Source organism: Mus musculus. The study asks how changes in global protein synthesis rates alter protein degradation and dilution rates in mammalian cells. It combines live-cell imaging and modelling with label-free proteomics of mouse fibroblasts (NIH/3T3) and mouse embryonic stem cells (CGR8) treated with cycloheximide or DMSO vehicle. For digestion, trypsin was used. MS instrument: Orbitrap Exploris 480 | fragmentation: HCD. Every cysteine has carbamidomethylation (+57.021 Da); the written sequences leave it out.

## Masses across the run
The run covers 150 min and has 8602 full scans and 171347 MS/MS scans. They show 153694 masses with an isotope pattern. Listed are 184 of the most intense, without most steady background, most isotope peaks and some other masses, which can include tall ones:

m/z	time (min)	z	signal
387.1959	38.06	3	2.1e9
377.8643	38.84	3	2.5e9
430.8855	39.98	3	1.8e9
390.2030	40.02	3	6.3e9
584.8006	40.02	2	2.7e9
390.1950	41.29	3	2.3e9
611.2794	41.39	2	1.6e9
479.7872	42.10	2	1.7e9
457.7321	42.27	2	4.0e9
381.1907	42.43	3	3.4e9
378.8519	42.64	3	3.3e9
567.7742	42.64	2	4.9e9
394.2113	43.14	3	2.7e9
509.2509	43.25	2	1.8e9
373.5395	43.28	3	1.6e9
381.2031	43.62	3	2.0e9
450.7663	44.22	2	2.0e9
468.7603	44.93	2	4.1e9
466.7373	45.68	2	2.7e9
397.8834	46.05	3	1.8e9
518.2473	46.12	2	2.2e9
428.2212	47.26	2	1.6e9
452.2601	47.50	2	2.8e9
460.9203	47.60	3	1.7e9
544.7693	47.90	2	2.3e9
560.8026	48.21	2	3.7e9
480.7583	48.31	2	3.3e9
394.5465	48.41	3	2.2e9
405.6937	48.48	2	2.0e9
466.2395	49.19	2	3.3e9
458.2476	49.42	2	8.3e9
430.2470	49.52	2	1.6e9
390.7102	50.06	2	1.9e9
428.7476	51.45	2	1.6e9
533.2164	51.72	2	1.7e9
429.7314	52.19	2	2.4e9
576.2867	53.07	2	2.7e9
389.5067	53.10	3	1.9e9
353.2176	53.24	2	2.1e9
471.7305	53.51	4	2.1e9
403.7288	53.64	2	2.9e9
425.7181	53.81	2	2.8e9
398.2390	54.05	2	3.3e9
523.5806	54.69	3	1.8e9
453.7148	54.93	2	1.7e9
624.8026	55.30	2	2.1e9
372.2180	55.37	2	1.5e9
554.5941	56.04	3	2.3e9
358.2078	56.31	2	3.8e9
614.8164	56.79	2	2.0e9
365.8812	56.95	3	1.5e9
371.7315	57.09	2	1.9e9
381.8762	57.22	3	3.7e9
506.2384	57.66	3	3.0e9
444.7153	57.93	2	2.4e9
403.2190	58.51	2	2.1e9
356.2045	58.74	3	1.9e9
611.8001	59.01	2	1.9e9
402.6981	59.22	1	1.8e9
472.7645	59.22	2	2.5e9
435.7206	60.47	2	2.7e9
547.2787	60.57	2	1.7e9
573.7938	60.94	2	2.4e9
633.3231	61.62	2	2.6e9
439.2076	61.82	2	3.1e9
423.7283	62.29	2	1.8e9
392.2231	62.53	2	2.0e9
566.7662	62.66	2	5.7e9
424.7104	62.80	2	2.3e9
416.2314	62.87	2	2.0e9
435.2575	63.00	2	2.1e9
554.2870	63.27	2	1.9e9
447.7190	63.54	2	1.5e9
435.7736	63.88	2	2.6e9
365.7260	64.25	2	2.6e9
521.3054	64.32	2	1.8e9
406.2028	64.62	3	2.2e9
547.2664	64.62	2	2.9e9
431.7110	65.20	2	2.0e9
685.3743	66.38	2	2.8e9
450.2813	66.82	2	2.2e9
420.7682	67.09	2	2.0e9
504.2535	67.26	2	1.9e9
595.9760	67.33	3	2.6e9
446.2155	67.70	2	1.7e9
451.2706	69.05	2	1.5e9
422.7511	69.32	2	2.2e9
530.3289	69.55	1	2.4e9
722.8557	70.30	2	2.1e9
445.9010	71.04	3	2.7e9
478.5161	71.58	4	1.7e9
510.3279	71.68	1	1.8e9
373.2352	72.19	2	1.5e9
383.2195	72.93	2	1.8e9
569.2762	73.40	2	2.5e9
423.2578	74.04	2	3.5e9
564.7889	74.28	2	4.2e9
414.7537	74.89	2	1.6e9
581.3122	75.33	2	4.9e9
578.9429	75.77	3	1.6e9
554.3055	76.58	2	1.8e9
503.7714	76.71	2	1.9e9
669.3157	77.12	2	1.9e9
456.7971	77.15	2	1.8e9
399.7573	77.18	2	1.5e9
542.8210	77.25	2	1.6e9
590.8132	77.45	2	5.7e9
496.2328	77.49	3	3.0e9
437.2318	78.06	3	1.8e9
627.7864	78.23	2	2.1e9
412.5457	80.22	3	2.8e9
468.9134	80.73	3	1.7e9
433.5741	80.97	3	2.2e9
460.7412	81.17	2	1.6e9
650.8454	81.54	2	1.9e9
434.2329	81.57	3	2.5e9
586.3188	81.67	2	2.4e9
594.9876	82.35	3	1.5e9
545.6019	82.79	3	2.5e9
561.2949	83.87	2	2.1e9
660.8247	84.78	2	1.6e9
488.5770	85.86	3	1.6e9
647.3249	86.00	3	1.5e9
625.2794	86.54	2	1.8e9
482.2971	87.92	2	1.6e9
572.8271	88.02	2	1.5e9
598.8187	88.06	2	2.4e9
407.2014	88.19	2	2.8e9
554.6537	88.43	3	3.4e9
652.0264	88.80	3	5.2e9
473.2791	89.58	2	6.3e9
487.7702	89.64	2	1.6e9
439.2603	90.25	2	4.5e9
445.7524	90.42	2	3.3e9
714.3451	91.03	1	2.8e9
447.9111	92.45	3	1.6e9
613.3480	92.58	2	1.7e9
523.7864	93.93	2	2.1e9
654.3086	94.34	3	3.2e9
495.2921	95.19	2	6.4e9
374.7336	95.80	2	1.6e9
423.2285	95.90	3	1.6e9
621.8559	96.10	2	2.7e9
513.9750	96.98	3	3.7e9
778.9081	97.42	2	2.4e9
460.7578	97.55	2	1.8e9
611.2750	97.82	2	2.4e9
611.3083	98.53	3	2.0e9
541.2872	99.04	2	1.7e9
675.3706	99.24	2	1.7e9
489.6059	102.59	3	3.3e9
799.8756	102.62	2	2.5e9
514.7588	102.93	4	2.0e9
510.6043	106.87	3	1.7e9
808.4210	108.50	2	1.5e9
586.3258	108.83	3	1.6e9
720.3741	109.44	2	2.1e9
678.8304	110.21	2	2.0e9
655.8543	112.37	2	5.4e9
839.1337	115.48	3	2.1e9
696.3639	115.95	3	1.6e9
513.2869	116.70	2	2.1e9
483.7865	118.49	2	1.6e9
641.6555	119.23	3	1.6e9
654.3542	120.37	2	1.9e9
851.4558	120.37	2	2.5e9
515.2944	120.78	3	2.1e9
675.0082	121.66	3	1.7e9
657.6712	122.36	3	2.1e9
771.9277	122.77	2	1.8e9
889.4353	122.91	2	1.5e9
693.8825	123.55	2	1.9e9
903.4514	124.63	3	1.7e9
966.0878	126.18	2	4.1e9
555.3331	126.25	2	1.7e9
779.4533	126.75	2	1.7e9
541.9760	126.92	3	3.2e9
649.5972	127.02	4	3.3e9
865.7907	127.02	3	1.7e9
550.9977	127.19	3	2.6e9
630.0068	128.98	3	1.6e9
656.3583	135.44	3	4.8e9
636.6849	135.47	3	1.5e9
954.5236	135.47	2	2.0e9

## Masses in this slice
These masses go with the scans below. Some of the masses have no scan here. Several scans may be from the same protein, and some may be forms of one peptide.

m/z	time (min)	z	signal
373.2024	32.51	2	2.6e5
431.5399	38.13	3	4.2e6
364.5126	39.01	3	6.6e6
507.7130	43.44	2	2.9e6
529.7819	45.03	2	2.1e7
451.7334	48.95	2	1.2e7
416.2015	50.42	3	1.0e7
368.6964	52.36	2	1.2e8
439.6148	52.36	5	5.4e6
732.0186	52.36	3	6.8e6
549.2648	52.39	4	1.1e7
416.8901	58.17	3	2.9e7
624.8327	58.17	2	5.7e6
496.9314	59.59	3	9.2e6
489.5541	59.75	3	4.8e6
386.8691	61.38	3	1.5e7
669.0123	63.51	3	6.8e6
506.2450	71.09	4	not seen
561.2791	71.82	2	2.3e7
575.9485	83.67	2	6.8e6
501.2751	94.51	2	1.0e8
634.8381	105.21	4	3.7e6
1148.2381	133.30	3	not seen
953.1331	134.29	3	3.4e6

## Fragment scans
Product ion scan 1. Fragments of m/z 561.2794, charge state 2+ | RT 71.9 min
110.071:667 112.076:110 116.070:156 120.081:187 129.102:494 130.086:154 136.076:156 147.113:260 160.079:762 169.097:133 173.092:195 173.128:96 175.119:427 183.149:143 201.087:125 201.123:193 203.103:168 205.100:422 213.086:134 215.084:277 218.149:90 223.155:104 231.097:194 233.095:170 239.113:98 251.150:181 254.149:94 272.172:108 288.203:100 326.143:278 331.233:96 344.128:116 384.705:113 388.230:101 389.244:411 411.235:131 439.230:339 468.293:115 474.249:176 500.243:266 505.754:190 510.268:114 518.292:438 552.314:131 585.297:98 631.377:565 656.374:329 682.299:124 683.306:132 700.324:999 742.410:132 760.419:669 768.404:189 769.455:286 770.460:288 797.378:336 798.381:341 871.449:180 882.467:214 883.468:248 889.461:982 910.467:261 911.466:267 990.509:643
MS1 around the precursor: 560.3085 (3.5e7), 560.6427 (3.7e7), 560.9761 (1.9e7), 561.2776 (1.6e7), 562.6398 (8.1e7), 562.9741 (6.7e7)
Rank 1: MTEELETLR
Estimated confidence: 99%
Alternative assignments: n/a
Interpreted peaks: 175.119 is y1; 288.203 is y2; 518.292 is y4; 631.377 is y5; 760.419 is y6; 889.461 is y7; 990.509 is y8; 233.095 is b2; 742.410 is y6-H2O; 871.449 is y7-H2O; 215.084 is b2-H2O; 344.128 is b3-H2O; 205.100 is a2
Likely co-fragmented peptide: AELRDDPIISTHLAK [z=3] - 147.113 is y1; 201.087 is b2; 218.149 is y2; 331.233 is y3; 468.293 is y4; 585.297 is b5; 656.374 is y6; 700.324 is b6; 769.455 is y7; 797.378 is b7; 910.467 is b8

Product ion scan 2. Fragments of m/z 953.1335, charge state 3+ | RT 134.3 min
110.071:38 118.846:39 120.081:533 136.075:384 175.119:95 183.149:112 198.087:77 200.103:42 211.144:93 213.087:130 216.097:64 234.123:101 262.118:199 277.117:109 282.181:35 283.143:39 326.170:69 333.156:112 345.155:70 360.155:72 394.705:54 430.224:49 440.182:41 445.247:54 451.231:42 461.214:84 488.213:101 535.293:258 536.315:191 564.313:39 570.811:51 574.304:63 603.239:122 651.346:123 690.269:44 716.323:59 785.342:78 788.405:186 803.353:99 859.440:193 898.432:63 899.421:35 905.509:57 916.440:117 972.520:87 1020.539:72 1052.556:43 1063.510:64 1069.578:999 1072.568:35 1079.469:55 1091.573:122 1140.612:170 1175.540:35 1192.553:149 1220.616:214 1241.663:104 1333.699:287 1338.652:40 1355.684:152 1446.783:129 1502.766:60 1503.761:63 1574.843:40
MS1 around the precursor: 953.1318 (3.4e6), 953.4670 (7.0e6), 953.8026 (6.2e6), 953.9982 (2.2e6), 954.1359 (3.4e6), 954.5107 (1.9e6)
Rank 1: LPDFQDSIFEYFNTAPLAHDLTFR
Estimated confidence: 98%
Alternative assignments: n/a
Interpreted peaks: 175.119 is y1; 536.315 is y4; 651.346 is y5; 788.405 is y6; 394.705 is y6(2+); 859.440 is y7; 430.224 is y7(2+); 972.520 is y8; 1069.578 is y9; 535.293 is y9(2+); 1140.612 is y10; 570.811 is y10(2+); 1241.663 is y11; 1502.766 is y13; 211.144 is b2; 326.170 is b3; 716.323 is b6; 803.353 is b7; 916.440 is b8; 1063.510 is b9; 1192.553 is b10; 1052.556 is y9-NH3; 785.342 is b7-H2O; 898.432 is b8-H2O; 899.421 is b8-NH3; 183.149 is a2; 198.087 is internal-NT-H2O; 213.087 is internal-PD; 216.097 is internal-NT; 277.117 is internal-FE; 282.181 is internal-APL; 360.155 is internal-PDF; 440.182 is internal-FEY; 488.213 is internal-PDFQ; 603.239 is internal-PDFQD; 690.269 is internal-PDFQDS; 110.071 is imm(H); 120.081 is imm(F); 136.075 is imm(Y); 1503.761 is y13+i
Likely co-fragmented peptide: NFAQIIEADEVLLFER [z=2] - 262.118 is b2; 333.156 is b3; 451.231 is y3; 461.214 is b4; 564.313 is y4; 905.509 is y7; 1020.539 is y8; 1091.573 is y9; 1220.616 is y10; 1333.699 is y11; 1446.783 is y12; 1574.843 is y13

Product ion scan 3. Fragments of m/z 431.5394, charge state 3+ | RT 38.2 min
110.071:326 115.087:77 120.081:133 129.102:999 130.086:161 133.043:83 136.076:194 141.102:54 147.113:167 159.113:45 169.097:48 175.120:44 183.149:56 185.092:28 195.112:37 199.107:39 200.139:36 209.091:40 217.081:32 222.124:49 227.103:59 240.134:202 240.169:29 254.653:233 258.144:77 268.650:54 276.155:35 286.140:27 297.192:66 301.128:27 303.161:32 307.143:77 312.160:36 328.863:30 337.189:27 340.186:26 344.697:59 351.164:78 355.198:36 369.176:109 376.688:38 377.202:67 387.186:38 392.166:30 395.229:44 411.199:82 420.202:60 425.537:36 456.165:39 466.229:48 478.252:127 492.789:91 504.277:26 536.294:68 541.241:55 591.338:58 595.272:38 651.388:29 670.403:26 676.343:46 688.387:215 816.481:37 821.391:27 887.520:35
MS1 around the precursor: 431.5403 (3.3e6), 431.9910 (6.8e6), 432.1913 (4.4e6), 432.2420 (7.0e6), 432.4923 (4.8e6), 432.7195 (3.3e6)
Rank 1: LREHSESFCK
Estimated confidence: 99%
Alternative assignments: n/a
Interpreted peaks: 147.113 is y1; 307.143 is y2; 541.241 is y4; 536.294 is b4; 268.650 is b4(2+); 376.688 is b6(2+); 420.202 is b7(2+); 129.102 is y1-H2O; 130.086 is y1-NH3; 303.161 is b5-H2O(2+); 821.391 is b7-H2O; 411.199 is b7-H2O(2+); 425.537 is precursor-H2O(3+); 110.071 is imm(H); 120.081 is imm(F); 133.043 is imm(C(cam))

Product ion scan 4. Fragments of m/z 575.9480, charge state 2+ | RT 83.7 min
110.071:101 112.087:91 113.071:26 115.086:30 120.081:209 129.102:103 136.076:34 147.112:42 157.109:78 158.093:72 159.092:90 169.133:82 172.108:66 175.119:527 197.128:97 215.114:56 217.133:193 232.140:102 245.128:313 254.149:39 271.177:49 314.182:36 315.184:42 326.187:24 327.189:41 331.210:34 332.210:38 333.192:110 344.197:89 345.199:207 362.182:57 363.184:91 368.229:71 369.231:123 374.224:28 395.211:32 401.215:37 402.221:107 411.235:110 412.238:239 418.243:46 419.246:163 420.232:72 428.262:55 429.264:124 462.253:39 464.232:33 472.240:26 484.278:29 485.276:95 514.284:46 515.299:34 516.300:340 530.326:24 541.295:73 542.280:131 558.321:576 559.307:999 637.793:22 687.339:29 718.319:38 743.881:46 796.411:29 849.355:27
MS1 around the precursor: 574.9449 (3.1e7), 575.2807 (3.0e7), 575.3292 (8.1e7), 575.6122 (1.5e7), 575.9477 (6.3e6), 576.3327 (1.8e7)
Rank 1: unassigned

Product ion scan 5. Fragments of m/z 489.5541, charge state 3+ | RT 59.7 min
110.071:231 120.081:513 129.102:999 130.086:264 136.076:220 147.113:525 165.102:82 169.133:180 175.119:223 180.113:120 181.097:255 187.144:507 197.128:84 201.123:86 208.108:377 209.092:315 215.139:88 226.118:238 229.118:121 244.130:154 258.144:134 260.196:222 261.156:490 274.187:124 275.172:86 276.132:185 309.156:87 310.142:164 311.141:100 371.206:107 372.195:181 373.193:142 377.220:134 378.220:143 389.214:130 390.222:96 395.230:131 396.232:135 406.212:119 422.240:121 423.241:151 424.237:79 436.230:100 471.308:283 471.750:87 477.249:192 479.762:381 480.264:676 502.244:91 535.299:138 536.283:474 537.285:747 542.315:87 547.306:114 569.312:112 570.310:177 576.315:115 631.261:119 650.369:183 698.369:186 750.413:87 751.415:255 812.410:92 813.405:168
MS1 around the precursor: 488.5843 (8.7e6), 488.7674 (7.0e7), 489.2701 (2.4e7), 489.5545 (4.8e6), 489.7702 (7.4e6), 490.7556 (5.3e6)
Rank 1: DKEEEMEVAMQK
Estimated confidence: 90%
Alternative assignments: n/a
Interpreted peaks: 147.113 is y1; 275.172 is y2; 406.212 is y3; 477.249 is y4; 576.315 is y5; 244.130 is b2; 631.261 is b5; 129.102 is y1-H2O; 130.086 is y1-NH3; 258.144 is y2-NH3; 226.118 is b2-H2O

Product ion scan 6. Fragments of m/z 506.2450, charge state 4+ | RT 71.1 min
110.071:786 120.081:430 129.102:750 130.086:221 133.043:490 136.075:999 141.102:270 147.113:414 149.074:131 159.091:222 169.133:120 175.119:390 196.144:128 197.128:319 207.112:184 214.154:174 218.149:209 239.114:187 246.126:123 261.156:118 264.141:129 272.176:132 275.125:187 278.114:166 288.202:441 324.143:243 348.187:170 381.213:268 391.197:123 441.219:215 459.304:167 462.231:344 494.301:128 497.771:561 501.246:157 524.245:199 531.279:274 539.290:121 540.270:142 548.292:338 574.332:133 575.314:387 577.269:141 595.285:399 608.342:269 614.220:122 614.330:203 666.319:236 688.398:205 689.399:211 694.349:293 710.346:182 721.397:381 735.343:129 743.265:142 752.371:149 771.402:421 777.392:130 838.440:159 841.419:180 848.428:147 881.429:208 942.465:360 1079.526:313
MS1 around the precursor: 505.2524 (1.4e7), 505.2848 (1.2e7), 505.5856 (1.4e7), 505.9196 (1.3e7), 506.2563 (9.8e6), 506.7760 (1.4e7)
Rank 1: HSEMEEAIGTVKDKYER
Estimated confidence: 90%
Alternative assignments: n/a
Interpreted peaks: 175.119 is y1; 710.346 is y5; 838.440 is y6; 548.292 is y9(2+); 614.220 is b5; 743.265 is b6; 539.290 is y9-H2O(2+); 110.071 is imm(H); 136.075 is imm(Y)

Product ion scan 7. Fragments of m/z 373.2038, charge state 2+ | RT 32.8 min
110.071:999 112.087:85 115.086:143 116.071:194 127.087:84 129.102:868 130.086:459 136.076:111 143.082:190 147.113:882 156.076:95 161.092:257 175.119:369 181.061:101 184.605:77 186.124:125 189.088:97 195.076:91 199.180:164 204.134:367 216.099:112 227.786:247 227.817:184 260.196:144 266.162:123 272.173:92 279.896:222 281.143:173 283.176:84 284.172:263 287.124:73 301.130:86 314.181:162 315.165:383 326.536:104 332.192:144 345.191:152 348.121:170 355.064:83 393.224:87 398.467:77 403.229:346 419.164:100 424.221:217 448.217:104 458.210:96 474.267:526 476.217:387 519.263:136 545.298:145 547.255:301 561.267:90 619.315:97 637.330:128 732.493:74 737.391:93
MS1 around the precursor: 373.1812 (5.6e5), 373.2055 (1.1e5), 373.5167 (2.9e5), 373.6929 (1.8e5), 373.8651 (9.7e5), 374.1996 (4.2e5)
Rank 1: KGPMAGGK
Estimated confidence: 75%
Alternative assignments: n/a
Interpreted peaks: 147.113 is y1; 204.134 is y2; 332.192 is y4; 186.124 is b2; 283.176 is b3; 129.102 is y1-H2O; 130.086 is y1-NH3; 314.181 is y4-H2O; 315.165 is y4-NH3
Likely co-fragmented peptide: KAM[Oxidation]EAVAAQGK [z=3] - 403.229 is y4; 474.267 is y5; 476.217 is b4; 547.255 is b5

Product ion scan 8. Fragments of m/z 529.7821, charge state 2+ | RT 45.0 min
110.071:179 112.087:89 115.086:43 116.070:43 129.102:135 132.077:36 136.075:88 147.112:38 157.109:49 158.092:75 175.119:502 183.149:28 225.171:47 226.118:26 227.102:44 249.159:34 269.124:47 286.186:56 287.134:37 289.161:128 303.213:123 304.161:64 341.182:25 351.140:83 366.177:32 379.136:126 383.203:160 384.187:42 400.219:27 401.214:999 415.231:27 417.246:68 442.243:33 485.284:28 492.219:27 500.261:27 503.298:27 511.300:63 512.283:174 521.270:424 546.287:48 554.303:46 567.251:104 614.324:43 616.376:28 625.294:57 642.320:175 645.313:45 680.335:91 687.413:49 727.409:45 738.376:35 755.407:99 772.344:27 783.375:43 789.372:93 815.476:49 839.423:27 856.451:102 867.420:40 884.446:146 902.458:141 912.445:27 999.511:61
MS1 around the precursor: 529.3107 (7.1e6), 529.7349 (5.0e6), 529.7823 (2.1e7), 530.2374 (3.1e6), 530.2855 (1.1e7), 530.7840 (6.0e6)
Rank 1: RLNEELER
Estimated confidence: 50%
Alternative assignments: RINEEIER (prob. 50%)
Interpreted peaks (best match): 175.119 is y1; 304.161 is y2; 417.246 is y3; 546.287 is y4; 789.372 is y6; 902.458 is y7; 642.320 is b5; 755.407 is b6; 884.446 is b7; 157.109 is y1-H2O; 158.092 is y1-NH3; 287.134 is y2-NH3; 400.219 is y3-NH3; 772.344 is y6-NH3; 625.294 is b5-NH3; 738.376 is b6-NH3; 867.420 is b7-NH3; 614.324 is a5; 727.409 is a6; 856.451 is a7; 521.270 is precursor-NH3(2+); 112.087 is imm(R-NH3)

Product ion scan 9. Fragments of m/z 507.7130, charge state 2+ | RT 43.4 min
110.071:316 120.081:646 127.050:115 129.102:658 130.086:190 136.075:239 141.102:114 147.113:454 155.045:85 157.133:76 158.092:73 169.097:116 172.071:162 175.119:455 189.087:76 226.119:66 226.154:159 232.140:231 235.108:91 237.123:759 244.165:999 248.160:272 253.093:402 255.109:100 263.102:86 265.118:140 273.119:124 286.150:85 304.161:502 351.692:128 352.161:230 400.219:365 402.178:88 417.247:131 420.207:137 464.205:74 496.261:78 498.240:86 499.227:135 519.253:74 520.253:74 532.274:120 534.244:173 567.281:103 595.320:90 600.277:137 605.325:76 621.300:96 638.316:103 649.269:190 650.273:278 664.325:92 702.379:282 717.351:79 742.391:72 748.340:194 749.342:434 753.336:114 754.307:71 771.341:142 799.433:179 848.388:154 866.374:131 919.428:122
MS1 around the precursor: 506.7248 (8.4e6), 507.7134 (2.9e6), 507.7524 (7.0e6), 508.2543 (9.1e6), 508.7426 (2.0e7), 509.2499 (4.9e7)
Rank 1: M[Oxidation]NDAFGDTK
Estimated confidence: 99%
Alternative assignments: n/a
Interpreted peaks: 147.113 is y1; 248.160 is y2; 420.207 is y4; 567.281 is y5; 638.316 is y6; 753.336 is y7; 129.102 is y1-H2O; 130.086 is y1-NH3; 120.081 is imm(F)

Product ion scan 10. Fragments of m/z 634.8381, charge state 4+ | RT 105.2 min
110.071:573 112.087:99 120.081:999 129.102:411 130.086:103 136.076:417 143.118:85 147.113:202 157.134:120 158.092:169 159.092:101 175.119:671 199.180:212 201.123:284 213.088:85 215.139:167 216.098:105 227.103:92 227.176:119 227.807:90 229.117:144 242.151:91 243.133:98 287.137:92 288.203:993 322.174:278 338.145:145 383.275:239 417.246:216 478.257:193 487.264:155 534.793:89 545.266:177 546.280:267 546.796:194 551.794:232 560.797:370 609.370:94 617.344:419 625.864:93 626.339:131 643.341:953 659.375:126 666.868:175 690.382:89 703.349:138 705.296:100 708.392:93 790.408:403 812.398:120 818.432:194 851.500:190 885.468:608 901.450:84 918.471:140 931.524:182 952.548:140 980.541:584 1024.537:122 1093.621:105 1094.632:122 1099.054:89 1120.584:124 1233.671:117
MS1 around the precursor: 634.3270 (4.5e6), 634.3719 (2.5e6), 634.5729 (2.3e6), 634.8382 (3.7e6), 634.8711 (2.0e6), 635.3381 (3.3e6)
Rank 1: LLHQHGISSFLVTNAQFPEEIR
Estimated confidence: 99%
Alternative assignments: n/a
Interpreted peaks: 175.119 is y1; 288.203 is y2; 417.246 is y3; 643.341 is y5; 322.174 is y5(2+); 790.408 is y6; 918.471 is y7; 227.176 is b2; 487.264 is b9(2+); 1120.584 is b10; 560.797 is b10(2+); 1233.671 is b11; 617.344 is b11(2+); 666.868 is b12(2+); 158.092 is y1-NH3; 478.257 is b9-H2O(2+); 551.794 is b10-H2O(2+); 708.392 is b13-H2O(2+); 199.180 is a2; 201.123 is internal-IS; 215.139 is internal-EI-CO; 216.098 is internal-TN; 227.103 is internal-PE; 243.133 is internal-EI; 287.137 is internal-TNA; 110.071 is imm(H); 112.087 is imm(R-NH3); 120.081 is imm(F)

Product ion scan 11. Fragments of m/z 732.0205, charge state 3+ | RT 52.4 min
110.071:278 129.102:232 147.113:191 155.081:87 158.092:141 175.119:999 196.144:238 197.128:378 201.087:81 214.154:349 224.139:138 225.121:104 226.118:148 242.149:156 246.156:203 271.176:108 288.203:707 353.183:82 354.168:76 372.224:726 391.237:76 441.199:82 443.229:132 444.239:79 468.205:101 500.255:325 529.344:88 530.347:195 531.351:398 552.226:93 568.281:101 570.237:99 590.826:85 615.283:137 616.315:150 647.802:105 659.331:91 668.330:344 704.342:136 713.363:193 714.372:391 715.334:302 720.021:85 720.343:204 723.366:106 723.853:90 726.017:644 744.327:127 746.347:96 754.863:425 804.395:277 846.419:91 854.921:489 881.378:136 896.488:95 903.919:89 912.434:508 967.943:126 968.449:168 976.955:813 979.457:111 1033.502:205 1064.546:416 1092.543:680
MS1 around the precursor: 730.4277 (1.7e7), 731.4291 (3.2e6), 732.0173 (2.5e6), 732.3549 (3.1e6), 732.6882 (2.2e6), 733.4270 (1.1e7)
Rank 1: QLEDTVTLRQEHEDSTHR
Estimated confidence: 99%
Alternative assignments: n/a
Interpreted peaks: 175.119 is y1; 500.255 is y4; 615.283 is y5; 744.327 is y6; 881.378 is y7; 441.199 is y7(2+); 647.802 is y10(2+); 704.342 is y11(2+); 754.863 is y12(2+); 804.395 is y13(2+); 854.921 is y14(2+); 912.434 is y15(2+); 976.955 is y16(2+); 1033.502 is y17(2+); 242.149 is b2; 158.092 is y1-NH3; 746.347 is y12-NH3(2+); 903.919 is y15-NH3(2+); 967.943 is y16-H2O(2+); 968.449 is y16-NH3(2+); 224.139 is b2-H2O; 225.121 is b2-NH3; 353.183 is b3-H2O; 354.168 is b3-NH3; 468.205 is b4-H2O; 570.237 is b5-NH3; 668.330 is b6-H2O; 214.154 is a2; 726.017 is precursor-H2O(3+); 110.071 is imm(H)

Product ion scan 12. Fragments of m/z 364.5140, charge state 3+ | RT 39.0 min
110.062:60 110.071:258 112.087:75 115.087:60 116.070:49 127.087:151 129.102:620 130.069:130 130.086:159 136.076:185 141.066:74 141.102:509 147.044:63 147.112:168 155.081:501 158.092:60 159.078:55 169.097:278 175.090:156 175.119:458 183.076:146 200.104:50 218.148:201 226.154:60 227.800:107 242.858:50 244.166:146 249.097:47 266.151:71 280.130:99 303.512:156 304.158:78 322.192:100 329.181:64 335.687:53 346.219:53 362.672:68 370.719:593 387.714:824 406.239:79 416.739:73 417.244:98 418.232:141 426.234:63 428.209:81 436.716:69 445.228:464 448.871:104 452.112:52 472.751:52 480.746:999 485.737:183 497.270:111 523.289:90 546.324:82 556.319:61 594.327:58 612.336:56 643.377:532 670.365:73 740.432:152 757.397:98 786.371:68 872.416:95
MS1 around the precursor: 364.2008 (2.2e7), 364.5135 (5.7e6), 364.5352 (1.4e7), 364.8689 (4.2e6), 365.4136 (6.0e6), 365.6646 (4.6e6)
Rank 1: MADSNRLER
Estimated confidence: 99%
Alternative assignments: n/a
Interpreted peaks: 175.119 is y1; 304.158 is y2; 417.244 is y3; 387.714 is y6(2+); 445.228 is y7(2+); 480.746 is y8(2+); 158.092 is y1-NH3; 556.319 is y4-NH3; 670.365 is y5-NH3; 335.687 is y5-NH3(2+); 757.397 is y6-NH3; 872.416 is y7-NH3; 436.716 is y7-NH3(2+); 175.090 is a2; 112.087 is imm(R-NH3)

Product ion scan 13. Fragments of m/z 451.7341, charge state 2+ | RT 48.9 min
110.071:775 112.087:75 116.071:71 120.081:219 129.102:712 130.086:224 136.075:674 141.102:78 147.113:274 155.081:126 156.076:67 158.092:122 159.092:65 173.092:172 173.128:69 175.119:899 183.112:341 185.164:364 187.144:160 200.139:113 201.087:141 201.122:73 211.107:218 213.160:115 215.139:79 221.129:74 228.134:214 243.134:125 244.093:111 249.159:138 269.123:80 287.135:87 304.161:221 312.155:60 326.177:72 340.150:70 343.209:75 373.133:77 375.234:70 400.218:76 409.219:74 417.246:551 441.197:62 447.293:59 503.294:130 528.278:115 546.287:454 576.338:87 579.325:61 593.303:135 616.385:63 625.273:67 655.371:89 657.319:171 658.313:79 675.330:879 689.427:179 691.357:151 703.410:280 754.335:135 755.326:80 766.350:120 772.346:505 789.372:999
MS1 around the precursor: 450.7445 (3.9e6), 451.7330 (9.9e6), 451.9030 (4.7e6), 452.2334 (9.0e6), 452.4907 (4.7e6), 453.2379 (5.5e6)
Rank 1: INEEIER
Estimated confidence: 50%
Alternative assignments: LNEELER (prob. 50%)
Interpreted peaks (best match): 175.119 is y1; 304.161 is y2; 417.246 is y3; 546.287 is y4; 675.330 is y5; 789.372 is y6; 228.134 is b2; 158.092 is y1-NH3; 287.135 is y2-NH3; 400.218 is y3-NH3; 528.278 is y4-H2O; 657.319 is y5-H2O; 772.346 is y6-NH3; 211.107 is b2-NH3; 340.150 is b3-NH3; 200.139 is a2; 215.139 is internal-EI-CO; 243.134 is internal-EI; 244.093 is internal-NE; 373.133 is internal-NEE; 112.087 is imm(R-NH3)

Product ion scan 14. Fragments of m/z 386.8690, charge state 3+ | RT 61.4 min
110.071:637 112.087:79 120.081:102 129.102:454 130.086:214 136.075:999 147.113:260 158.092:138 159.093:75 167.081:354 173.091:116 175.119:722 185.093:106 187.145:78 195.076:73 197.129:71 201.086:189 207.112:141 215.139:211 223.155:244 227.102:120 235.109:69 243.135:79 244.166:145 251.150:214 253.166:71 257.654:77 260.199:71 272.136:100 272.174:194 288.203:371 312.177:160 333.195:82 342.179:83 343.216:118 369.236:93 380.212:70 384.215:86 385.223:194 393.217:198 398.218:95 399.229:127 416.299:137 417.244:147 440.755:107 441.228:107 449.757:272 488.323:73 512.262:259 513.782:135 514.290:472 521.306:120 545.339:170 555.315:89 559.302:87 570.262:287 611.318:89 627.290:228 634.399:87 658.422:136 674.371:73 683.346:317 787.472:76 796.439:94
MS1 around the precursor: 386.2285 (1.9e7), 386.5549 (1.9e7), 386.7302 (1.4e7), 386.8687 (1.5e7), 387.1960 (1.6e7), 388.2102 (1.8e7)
Rank 1: EMLRDPELR
Estimated confidence: 99%
Alternative assignments: n/a
Interpreted peaks: 175.119 is y1; 288.203 is y2; 417.244 is y3; 514.290 is y4; 257.654 is y4(2+); 393.217 is y6(2+); 449.757 is y7(2+); 158.092 is y1-NH3; 399.229 is y3-H2O; 611.318 is y5-H2O; 384.215 is y6-H2O(2+); 440.755 is y7-H2O(2+); 512.262 is b4-H2O; 627.290 is b5-H2O; 112.087 is imm(R-NH3)

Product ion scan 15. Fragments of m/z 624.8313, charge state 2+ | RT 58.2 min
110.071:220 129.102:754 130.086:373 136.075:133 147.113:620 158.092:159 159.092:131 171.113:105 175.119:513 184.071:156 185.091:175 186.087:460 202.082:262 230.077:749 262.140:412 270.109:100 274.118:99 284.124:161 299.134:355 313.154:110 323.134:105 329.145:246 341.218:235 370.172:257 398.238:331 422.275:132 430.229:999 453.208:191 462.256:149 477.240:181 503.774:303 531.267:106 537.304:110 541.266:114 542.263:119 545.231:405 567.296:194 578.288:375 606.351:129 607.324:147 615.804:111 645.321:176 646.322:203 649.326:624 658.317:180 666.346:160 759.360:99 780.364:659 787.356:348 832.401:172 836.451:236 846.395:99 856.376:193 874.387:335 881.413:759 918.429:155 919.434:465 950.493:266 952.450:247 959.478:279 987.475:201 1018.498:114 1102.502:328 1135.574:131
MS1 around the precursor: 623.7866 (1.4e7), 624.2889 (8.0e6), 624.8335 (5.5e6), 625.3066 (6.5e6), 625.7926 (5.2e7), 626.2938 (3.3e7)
Rank 1: LGQNGIEDFKK
Estimated confidence: 99%
Alternative assignments: n/a
Interpreted peaks: 147.113 is y1; 422.275 is y3; 537.304 is y4; 666.346 is y5; 836.451 is y7; 950.493 is y8; 1135.574 is y10; 171.113 is b2; 129.102 is y1-H2O; 130.086 is y1-NH3; 531.267 is y9-NH3(2+); 453.208 is b5-NH3

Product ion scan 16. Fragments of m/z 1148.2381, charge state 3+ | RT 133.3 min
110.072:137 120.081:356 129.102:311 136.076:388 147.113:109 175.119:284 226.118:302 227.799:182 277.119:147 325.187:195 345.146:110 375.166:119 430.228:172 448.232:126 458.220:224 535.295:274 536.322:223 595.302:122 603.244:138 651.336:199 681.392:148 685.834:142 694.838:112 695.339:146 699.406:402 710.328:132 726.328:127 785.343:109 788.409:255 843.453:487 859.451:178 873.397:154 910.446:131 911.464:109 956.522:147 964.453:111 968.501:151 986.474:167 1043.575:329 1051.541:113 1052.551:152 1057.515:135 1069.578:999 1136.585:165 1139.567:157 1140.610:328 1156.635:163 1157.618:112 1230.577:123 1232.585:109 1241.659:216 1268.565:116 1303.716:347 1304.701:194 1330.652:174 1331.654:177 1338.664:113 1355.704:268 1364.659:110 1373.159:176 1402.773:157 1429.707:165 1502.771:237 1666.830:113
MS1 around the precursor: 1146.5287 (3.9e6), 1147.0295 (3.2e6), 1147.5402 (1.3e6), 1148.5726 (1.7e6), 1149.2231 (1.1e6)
Compared with scan 2, this peptide measures about 585.31 Da heavier. Recurring here: that scan's y6, y7, y7(2+), y9, y9(2+), y10, y11 and y13.
Rank 1: ADTGLKLPDFQDSIFEYFNTAPLAHDLTFR
Estimated confidence: 90%
Alternative assignments: n/a
Interpreted peaks: 175.119 is y1; 536.322 is y4; 651.336 is y5; 788.409 is y6; 859.451 is y7; 430.228 is y7(2+); 1069.578 is y9; 535.295 is y9(2+); 1140.610 is y10; 1241.659 is y11; 1355.704 is y12; 1502.771 is y13; 345.146 is b4; 458.220 is b5; 699.406 is b7; 694.838 is b13(2+); 1052.551 is y9-NH3; 1338.664 is y12-NH3; 681.392 is b7-H2O; 685.834 is b13-H2O(2+); 277.119 is internal-FE; 603.244 is internal-PDFQD; 110.072 is imm(H); 120.081 is imm(F); 136.076 is imm(Y); 695.339 is b13(2+)+i

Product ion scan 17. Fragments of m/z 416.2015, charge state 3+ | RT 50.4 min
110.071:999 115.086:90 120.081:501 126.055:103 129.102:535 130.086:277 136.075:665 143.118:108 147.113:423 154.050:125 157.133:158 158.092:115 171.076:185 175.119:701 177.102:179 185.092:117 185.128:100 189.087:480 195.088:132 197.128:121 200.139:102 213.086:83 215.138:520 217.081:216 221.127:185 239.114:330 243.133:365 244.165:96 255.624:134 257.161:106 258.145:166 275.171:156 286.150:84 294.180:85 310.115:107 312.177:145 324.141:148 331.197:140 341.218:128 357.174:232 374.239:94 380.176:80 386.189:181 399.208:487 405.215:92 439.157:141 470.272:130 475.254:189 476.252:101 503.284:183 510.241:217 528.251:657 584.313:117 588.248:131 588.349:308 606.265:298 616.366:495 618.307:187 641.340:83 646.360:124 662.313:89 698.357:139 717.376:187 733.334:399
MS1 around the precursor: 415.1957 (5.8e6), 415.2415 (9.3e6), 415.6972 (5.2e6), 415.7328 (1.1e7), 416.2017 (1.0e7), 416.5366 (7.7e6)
Rank 1: HTFYGIESHR
Estimated confidence: 99%
Alternative assignments: n/a
Interpreted peaks: 175.119 is y1; 312.177 is y2; 399.208 is y3; 528.251 is y4; 641.340 is y5; 698.357 is y6; 239.114 is b2; 606.265 is b5; 158.092 is y1-NH3; 510.241 is y4-H2O; 255.624 is y4-H2O(2+); 110.071 is imm(H); 120.081 is imm(F); 136.075 is imm(Y)

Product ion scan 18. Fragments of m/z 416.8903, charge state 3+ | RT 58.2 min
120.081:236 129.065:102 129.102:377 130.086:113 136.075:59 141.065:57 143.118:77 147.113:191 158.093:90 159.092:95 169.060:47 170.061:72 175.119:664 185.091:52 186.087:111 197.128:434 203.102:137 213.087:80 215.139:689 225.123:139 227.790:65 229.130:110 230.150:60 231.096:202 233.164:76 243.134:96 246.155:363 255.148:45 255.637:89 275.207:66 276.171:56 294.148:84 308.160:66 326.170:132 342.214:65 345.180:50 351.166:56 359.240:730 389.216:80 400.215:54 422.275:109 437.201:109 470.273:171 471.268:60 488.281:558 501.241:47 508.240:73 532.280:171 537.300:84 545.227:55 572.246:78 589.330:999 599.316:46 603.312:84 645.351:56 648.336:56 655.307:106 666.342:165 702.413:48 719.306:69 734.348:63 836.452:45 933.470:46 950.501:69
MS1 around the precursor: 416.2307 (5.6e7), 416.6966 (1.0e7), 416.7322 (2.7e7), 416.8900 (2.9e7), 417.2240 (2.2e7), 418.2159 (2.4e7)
Same neutral mass as scan 15, at another charge and at about the same time. Recurring here: that scan's y1, y3, y4, y5, y7 and y8.
Rank 1: LGQNGIEDFKK
Estimated confidence: 90%
Alternative assignments: n/a
Interpreted peaks: 147.113 is y1; 275.207 is y2; 422.275 is y3; 537.300 is y4; 666.342 is y5; 836.452 is y7; 950.501 is y8; 129.102 is y1-H2O; 130.086 is y1-NH3; 648.336 is y5-H2O; 933.470 is y8-NH3; 143.118 is a2; 120.081 is imm(F)

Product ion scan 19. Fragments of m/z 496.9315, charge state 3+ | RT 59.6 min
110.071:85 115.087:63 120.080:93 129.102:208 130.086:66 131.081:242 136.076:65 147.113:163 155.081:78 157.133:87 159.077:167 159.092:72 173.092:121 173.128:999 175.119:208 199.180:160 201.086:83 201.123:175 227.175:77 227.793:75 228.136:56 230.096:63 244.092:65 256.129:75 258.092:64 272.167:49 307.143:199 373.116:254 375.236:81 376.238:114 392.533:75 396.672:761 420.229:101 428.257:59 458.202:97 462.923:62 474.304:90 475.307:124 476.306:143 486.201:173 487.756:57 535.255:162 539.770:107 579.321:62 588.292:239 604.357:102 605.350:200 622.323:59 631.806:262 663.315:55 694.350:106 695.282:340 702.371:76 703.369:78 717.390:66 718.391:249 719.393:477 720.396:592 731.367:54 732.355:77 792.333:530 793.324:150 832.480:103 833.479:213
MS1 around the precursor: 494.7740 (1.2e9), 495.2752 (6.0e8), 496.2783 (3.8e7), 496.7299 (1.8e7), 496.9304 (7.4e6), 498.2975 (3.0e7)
Rank 1: ILSPGYEATERPR
Estimated confidence: 90%
Alternative assignments: n/a
Interpreted peaks: 175.119 is y1; 272.167 is y2; 539.770 is y9(2+); 588.292 is y10(2+); 392.533 is y10(3+); 631.806 is y11(2+); 227.175 is b2; 199.180 is a2; 136.076 is imm(Y)
Likely co-fragmented peptide: SLPCDICK [z=2] - 147.113 is y1; 201.123 is b2; 307.143 is y2; 420.229 is y3; 458.202 is b4; 535.255 is y4; 695.282 is y5; 792.333 is y6

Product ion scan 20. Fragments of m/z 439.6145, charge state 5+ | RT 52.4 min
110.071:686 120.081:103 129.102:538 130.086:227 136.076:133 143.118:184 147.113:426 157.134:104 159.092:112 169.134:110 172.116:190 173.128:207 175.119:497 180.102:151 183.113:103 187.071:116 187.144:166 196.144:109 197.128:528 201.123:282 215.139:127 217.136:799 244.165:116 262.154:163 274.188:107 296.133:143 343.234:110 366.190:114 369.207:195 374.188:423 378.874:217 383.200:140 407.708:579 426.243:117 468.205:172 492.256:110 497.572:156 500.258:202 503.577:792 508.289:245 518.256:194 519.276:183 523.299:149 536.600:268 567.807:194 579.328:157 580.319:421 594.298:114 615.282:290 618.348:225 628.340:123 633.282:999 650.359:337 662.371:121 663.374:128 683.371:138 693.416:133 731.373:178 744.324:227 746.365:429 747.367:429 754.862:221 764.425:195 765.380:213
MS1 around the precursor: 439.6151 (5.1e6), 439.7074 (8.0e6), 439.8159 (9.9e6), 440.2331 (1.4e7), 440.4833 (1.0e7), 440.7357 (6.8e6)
Same neutral mass as scan 11, at another charge and at about the same time. The peaks in common include scan 11's y1, y4, y5, y6 and y12(2+).
Rank 1: QLEDTVTLRQEHEDSTHR
Estimated confidence: 90%
Alternative assignments: n/a
Interpreted peaks: 175.119 is y1; 500.258 is y4; 615.282 is y5; 744.324 is y6; 754.862 is y12(2+); 503.577 is y12(3+); 536.600 is y13(3+); 468.205 is b4-H2O; 110.071 is imm(H)

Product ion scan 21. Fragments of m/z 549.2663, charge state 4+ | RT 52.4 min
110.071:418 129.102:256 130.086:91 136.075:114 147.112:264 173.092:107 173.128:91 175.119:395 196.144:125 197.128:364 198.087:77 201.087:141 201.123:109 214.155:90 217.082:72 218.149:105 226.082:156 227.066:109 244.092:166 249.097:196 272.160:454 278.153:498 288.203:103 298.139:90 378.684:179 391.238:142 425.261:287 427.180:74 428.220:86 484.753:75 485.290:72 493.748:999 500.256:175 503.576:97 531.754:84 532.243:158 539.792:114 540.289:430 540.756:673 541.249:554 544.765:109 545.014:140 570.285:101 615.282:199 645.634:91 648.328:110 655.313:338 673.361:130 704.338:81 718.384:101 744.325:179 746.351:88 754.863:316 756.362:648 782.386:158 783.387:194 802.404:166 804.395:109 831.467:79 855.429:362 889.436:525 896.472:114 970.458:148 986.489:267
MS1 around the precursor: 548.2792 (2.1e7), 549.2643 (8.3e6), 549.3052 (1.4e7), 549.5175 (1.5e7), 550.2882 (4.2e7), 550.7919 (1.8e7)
The same neutral mass as scan 20, in a different charge state and at about the same time. Shared peaks include that scan's y1, y4, y5, y6, y12(2+) and y12(3+).
Rank 1: QLEDTVTLRQEHEDSTHR
Estimated confidence: 90%
Alternative assignments: n/a
Interpreted peaks: 175.119 is y1; 500.256 is y4; 615.282 is y5; 744.325 is y6; 704.338 is y11(2+); 754.863 is y12(2+); 503.576 is y12(3+); 804.395 is y13(2+); 570.285 is y14(3+); 746.351 is y12-NH3(2+); 648.328 is b11-H2O(2+); 214.155 is a2; 544.765 is precursor-H2O(4+); 545.014 is precursor-NH3(4+); 110.071 is imm(H)

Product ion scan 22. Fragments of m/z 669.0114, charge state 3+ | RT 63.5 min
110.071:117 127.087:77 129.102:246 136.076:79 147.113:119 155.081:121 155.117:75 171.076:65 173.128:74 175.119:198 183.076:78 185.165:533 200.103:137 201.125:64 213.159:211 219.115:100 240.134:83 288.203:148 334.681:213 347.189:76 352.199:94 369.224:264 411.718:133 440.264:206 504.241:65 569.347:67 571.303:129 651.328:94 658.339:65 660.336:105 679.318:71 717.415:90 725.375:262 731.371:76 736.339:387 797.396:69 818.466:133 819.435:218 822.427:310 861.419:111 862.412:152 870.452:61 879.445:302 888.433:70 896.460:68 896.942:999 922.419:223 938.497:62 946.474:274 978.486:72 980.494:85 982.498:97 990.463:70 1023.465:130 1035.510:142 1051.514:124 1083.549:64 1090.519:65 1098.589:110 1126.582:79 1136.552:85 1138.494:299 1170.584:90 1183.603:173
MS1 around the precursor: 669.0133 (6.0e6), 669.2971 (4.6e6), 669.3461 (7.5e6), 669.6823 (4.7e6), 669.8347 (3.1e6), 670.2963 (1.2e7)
Rank 1: IVAERPGTNSTGPGPMAPPR
Estimated confidence: 99%
Alternative assignments: n/a
Interpreted peaks: 175.119 is y1; 369.224 is y3; 440.264 is y4; 571.303 is y5; 334.681 is y6(2+); 725.375 is y7; 822.427 is y8; 411.718 is y8(2+); 879.445 is y9; 980.494 is y10; 861.419 is y17(2+); 896.942 is y18(2+); 946.474 is y19(2+); 213.159 is b2; 938.497 is b9; 1126.582 is b11; 1183.603 is b12; 352.199 is y3-NH3; 651.328 is y6-NH3; 888.433 is y18-NH3(2+); 660.336 is b14-H2O(2+); 185.165 is a2; 1098.589 is a11; 127.087 is internal-PG-CO; 155.081 is internal-PG

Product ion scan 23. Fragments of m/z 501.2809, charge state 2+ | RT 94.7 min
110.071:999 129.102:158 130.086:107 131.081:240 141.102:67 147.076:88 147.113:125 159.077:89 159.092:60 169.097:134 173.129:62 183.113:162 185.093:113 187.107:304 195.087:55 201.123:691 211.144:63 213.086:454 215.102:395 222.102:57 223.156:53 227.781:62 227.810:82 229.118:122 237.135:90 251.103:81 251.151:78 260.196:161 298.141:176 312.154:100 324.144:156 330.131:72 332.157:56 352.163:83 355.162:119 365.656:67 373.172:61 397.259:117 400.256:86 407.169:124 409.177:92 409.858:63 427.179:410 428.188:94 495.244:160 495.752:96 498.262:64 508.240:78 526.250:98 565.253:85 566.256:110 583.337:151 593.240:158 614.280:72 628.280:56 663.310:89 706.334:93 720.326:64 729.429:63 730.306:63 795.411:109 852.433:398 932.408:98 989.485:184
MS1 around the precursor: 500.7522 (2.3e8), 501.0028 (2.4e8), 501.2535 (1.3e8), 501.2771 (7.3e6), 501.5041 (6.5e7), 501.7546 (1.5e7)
Rank 1: not identified

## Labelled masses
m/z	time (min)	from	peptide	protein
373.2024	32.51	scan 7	KGPMAGGK (uncertain)	Parp2, if the peptide is right
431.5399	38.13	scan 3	LREHSESFCK	Cdc42bpb
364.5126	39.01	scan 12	MADSNRLER	Cdc42bpb
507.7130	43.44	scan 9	M[Oxidation]NDAFGDTK	Trim28
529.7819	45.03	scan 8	RLNEELER (I or L uncertain)	Cdc42bpb (or a close relative)
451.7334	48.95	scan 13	INEEIER (I or L uncertain)	Cdc42bpb (or a close relative)
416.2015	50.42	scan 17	HTFYGIESHR	Tyw1
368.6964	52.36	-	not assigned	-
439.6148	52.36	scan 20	QLEDTVTLRQEHEDSTHR	Cdc42bpb
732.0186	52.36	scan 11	QLEDTVTLRQEHEDSTHR	Cdc42bpb
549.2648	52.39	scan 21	QLEDTVTLRQEHEDSTHR	Cdc42bpb
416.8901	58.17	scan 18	LGQNGIEDFKK	Cdc42bpb (or a close relative)
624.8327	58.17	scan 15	LGQNGIEDFKK	Cdc42bpb (or a close relative)
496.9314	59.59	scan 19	ILSPGYEATERPR	Nid1
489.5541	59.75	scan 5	DKEEEMEVAMQK	Cdc42bpb
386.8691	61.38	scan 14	EMLRDPELR	Cdc42bpb
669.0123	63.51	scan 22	IVAERPGTNSTGPGPMAPPR	Trim28
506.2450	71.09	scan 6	HSEMEEAIGTVKDKYER	Cdc42bpb
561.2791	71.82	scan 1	MTEELETLR	Cdc42bpb
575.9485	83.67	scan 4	not assigned	-
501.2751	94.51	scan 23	not assigned	-
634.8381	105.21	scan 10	LLHQHGISSFLVTNAQFPEEIR	Tyw1
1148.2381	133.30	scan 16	ADTGLKLPDFQDSIFEYFNTAPLAHDLTFR	Cdc42bpb
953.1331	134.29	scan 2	LPDFQDSIFEYFNTAPLAHDLTFR	Cdc42bpb

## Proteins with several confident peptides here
- Scans 1, 2, 3, 5, 6, 8, 11, 12, 13, 14, 15, 16, 18, 20 and 21: 12 peptides of Serine/threonine-protein kinase MRCK beta (Cdc42bpb, Q7TT50). These scans cover residues 328-338, 489-496, 501-527, 600-611, 646-655, 748-764, 842-850, 938-967 and 1573-1581 of its 1713 residues. 3 of the peptides could also come from a close relative.
- Scans 9 and 22: 2 peptides of Transcription intermediary factor 1-beta (Trim28, Q62318). These scans cover residues 409-428 and 796-804 of its 834 residues.
- Scans 10 and 17: 2 peptides of S-adenosyl-L-methionine-dependent tRNA 4-demethylwyosine synthase TYW1 (Tyw1, Q8BJM7). These scans cover residues 386-395 and 489-510 of its 721 residues.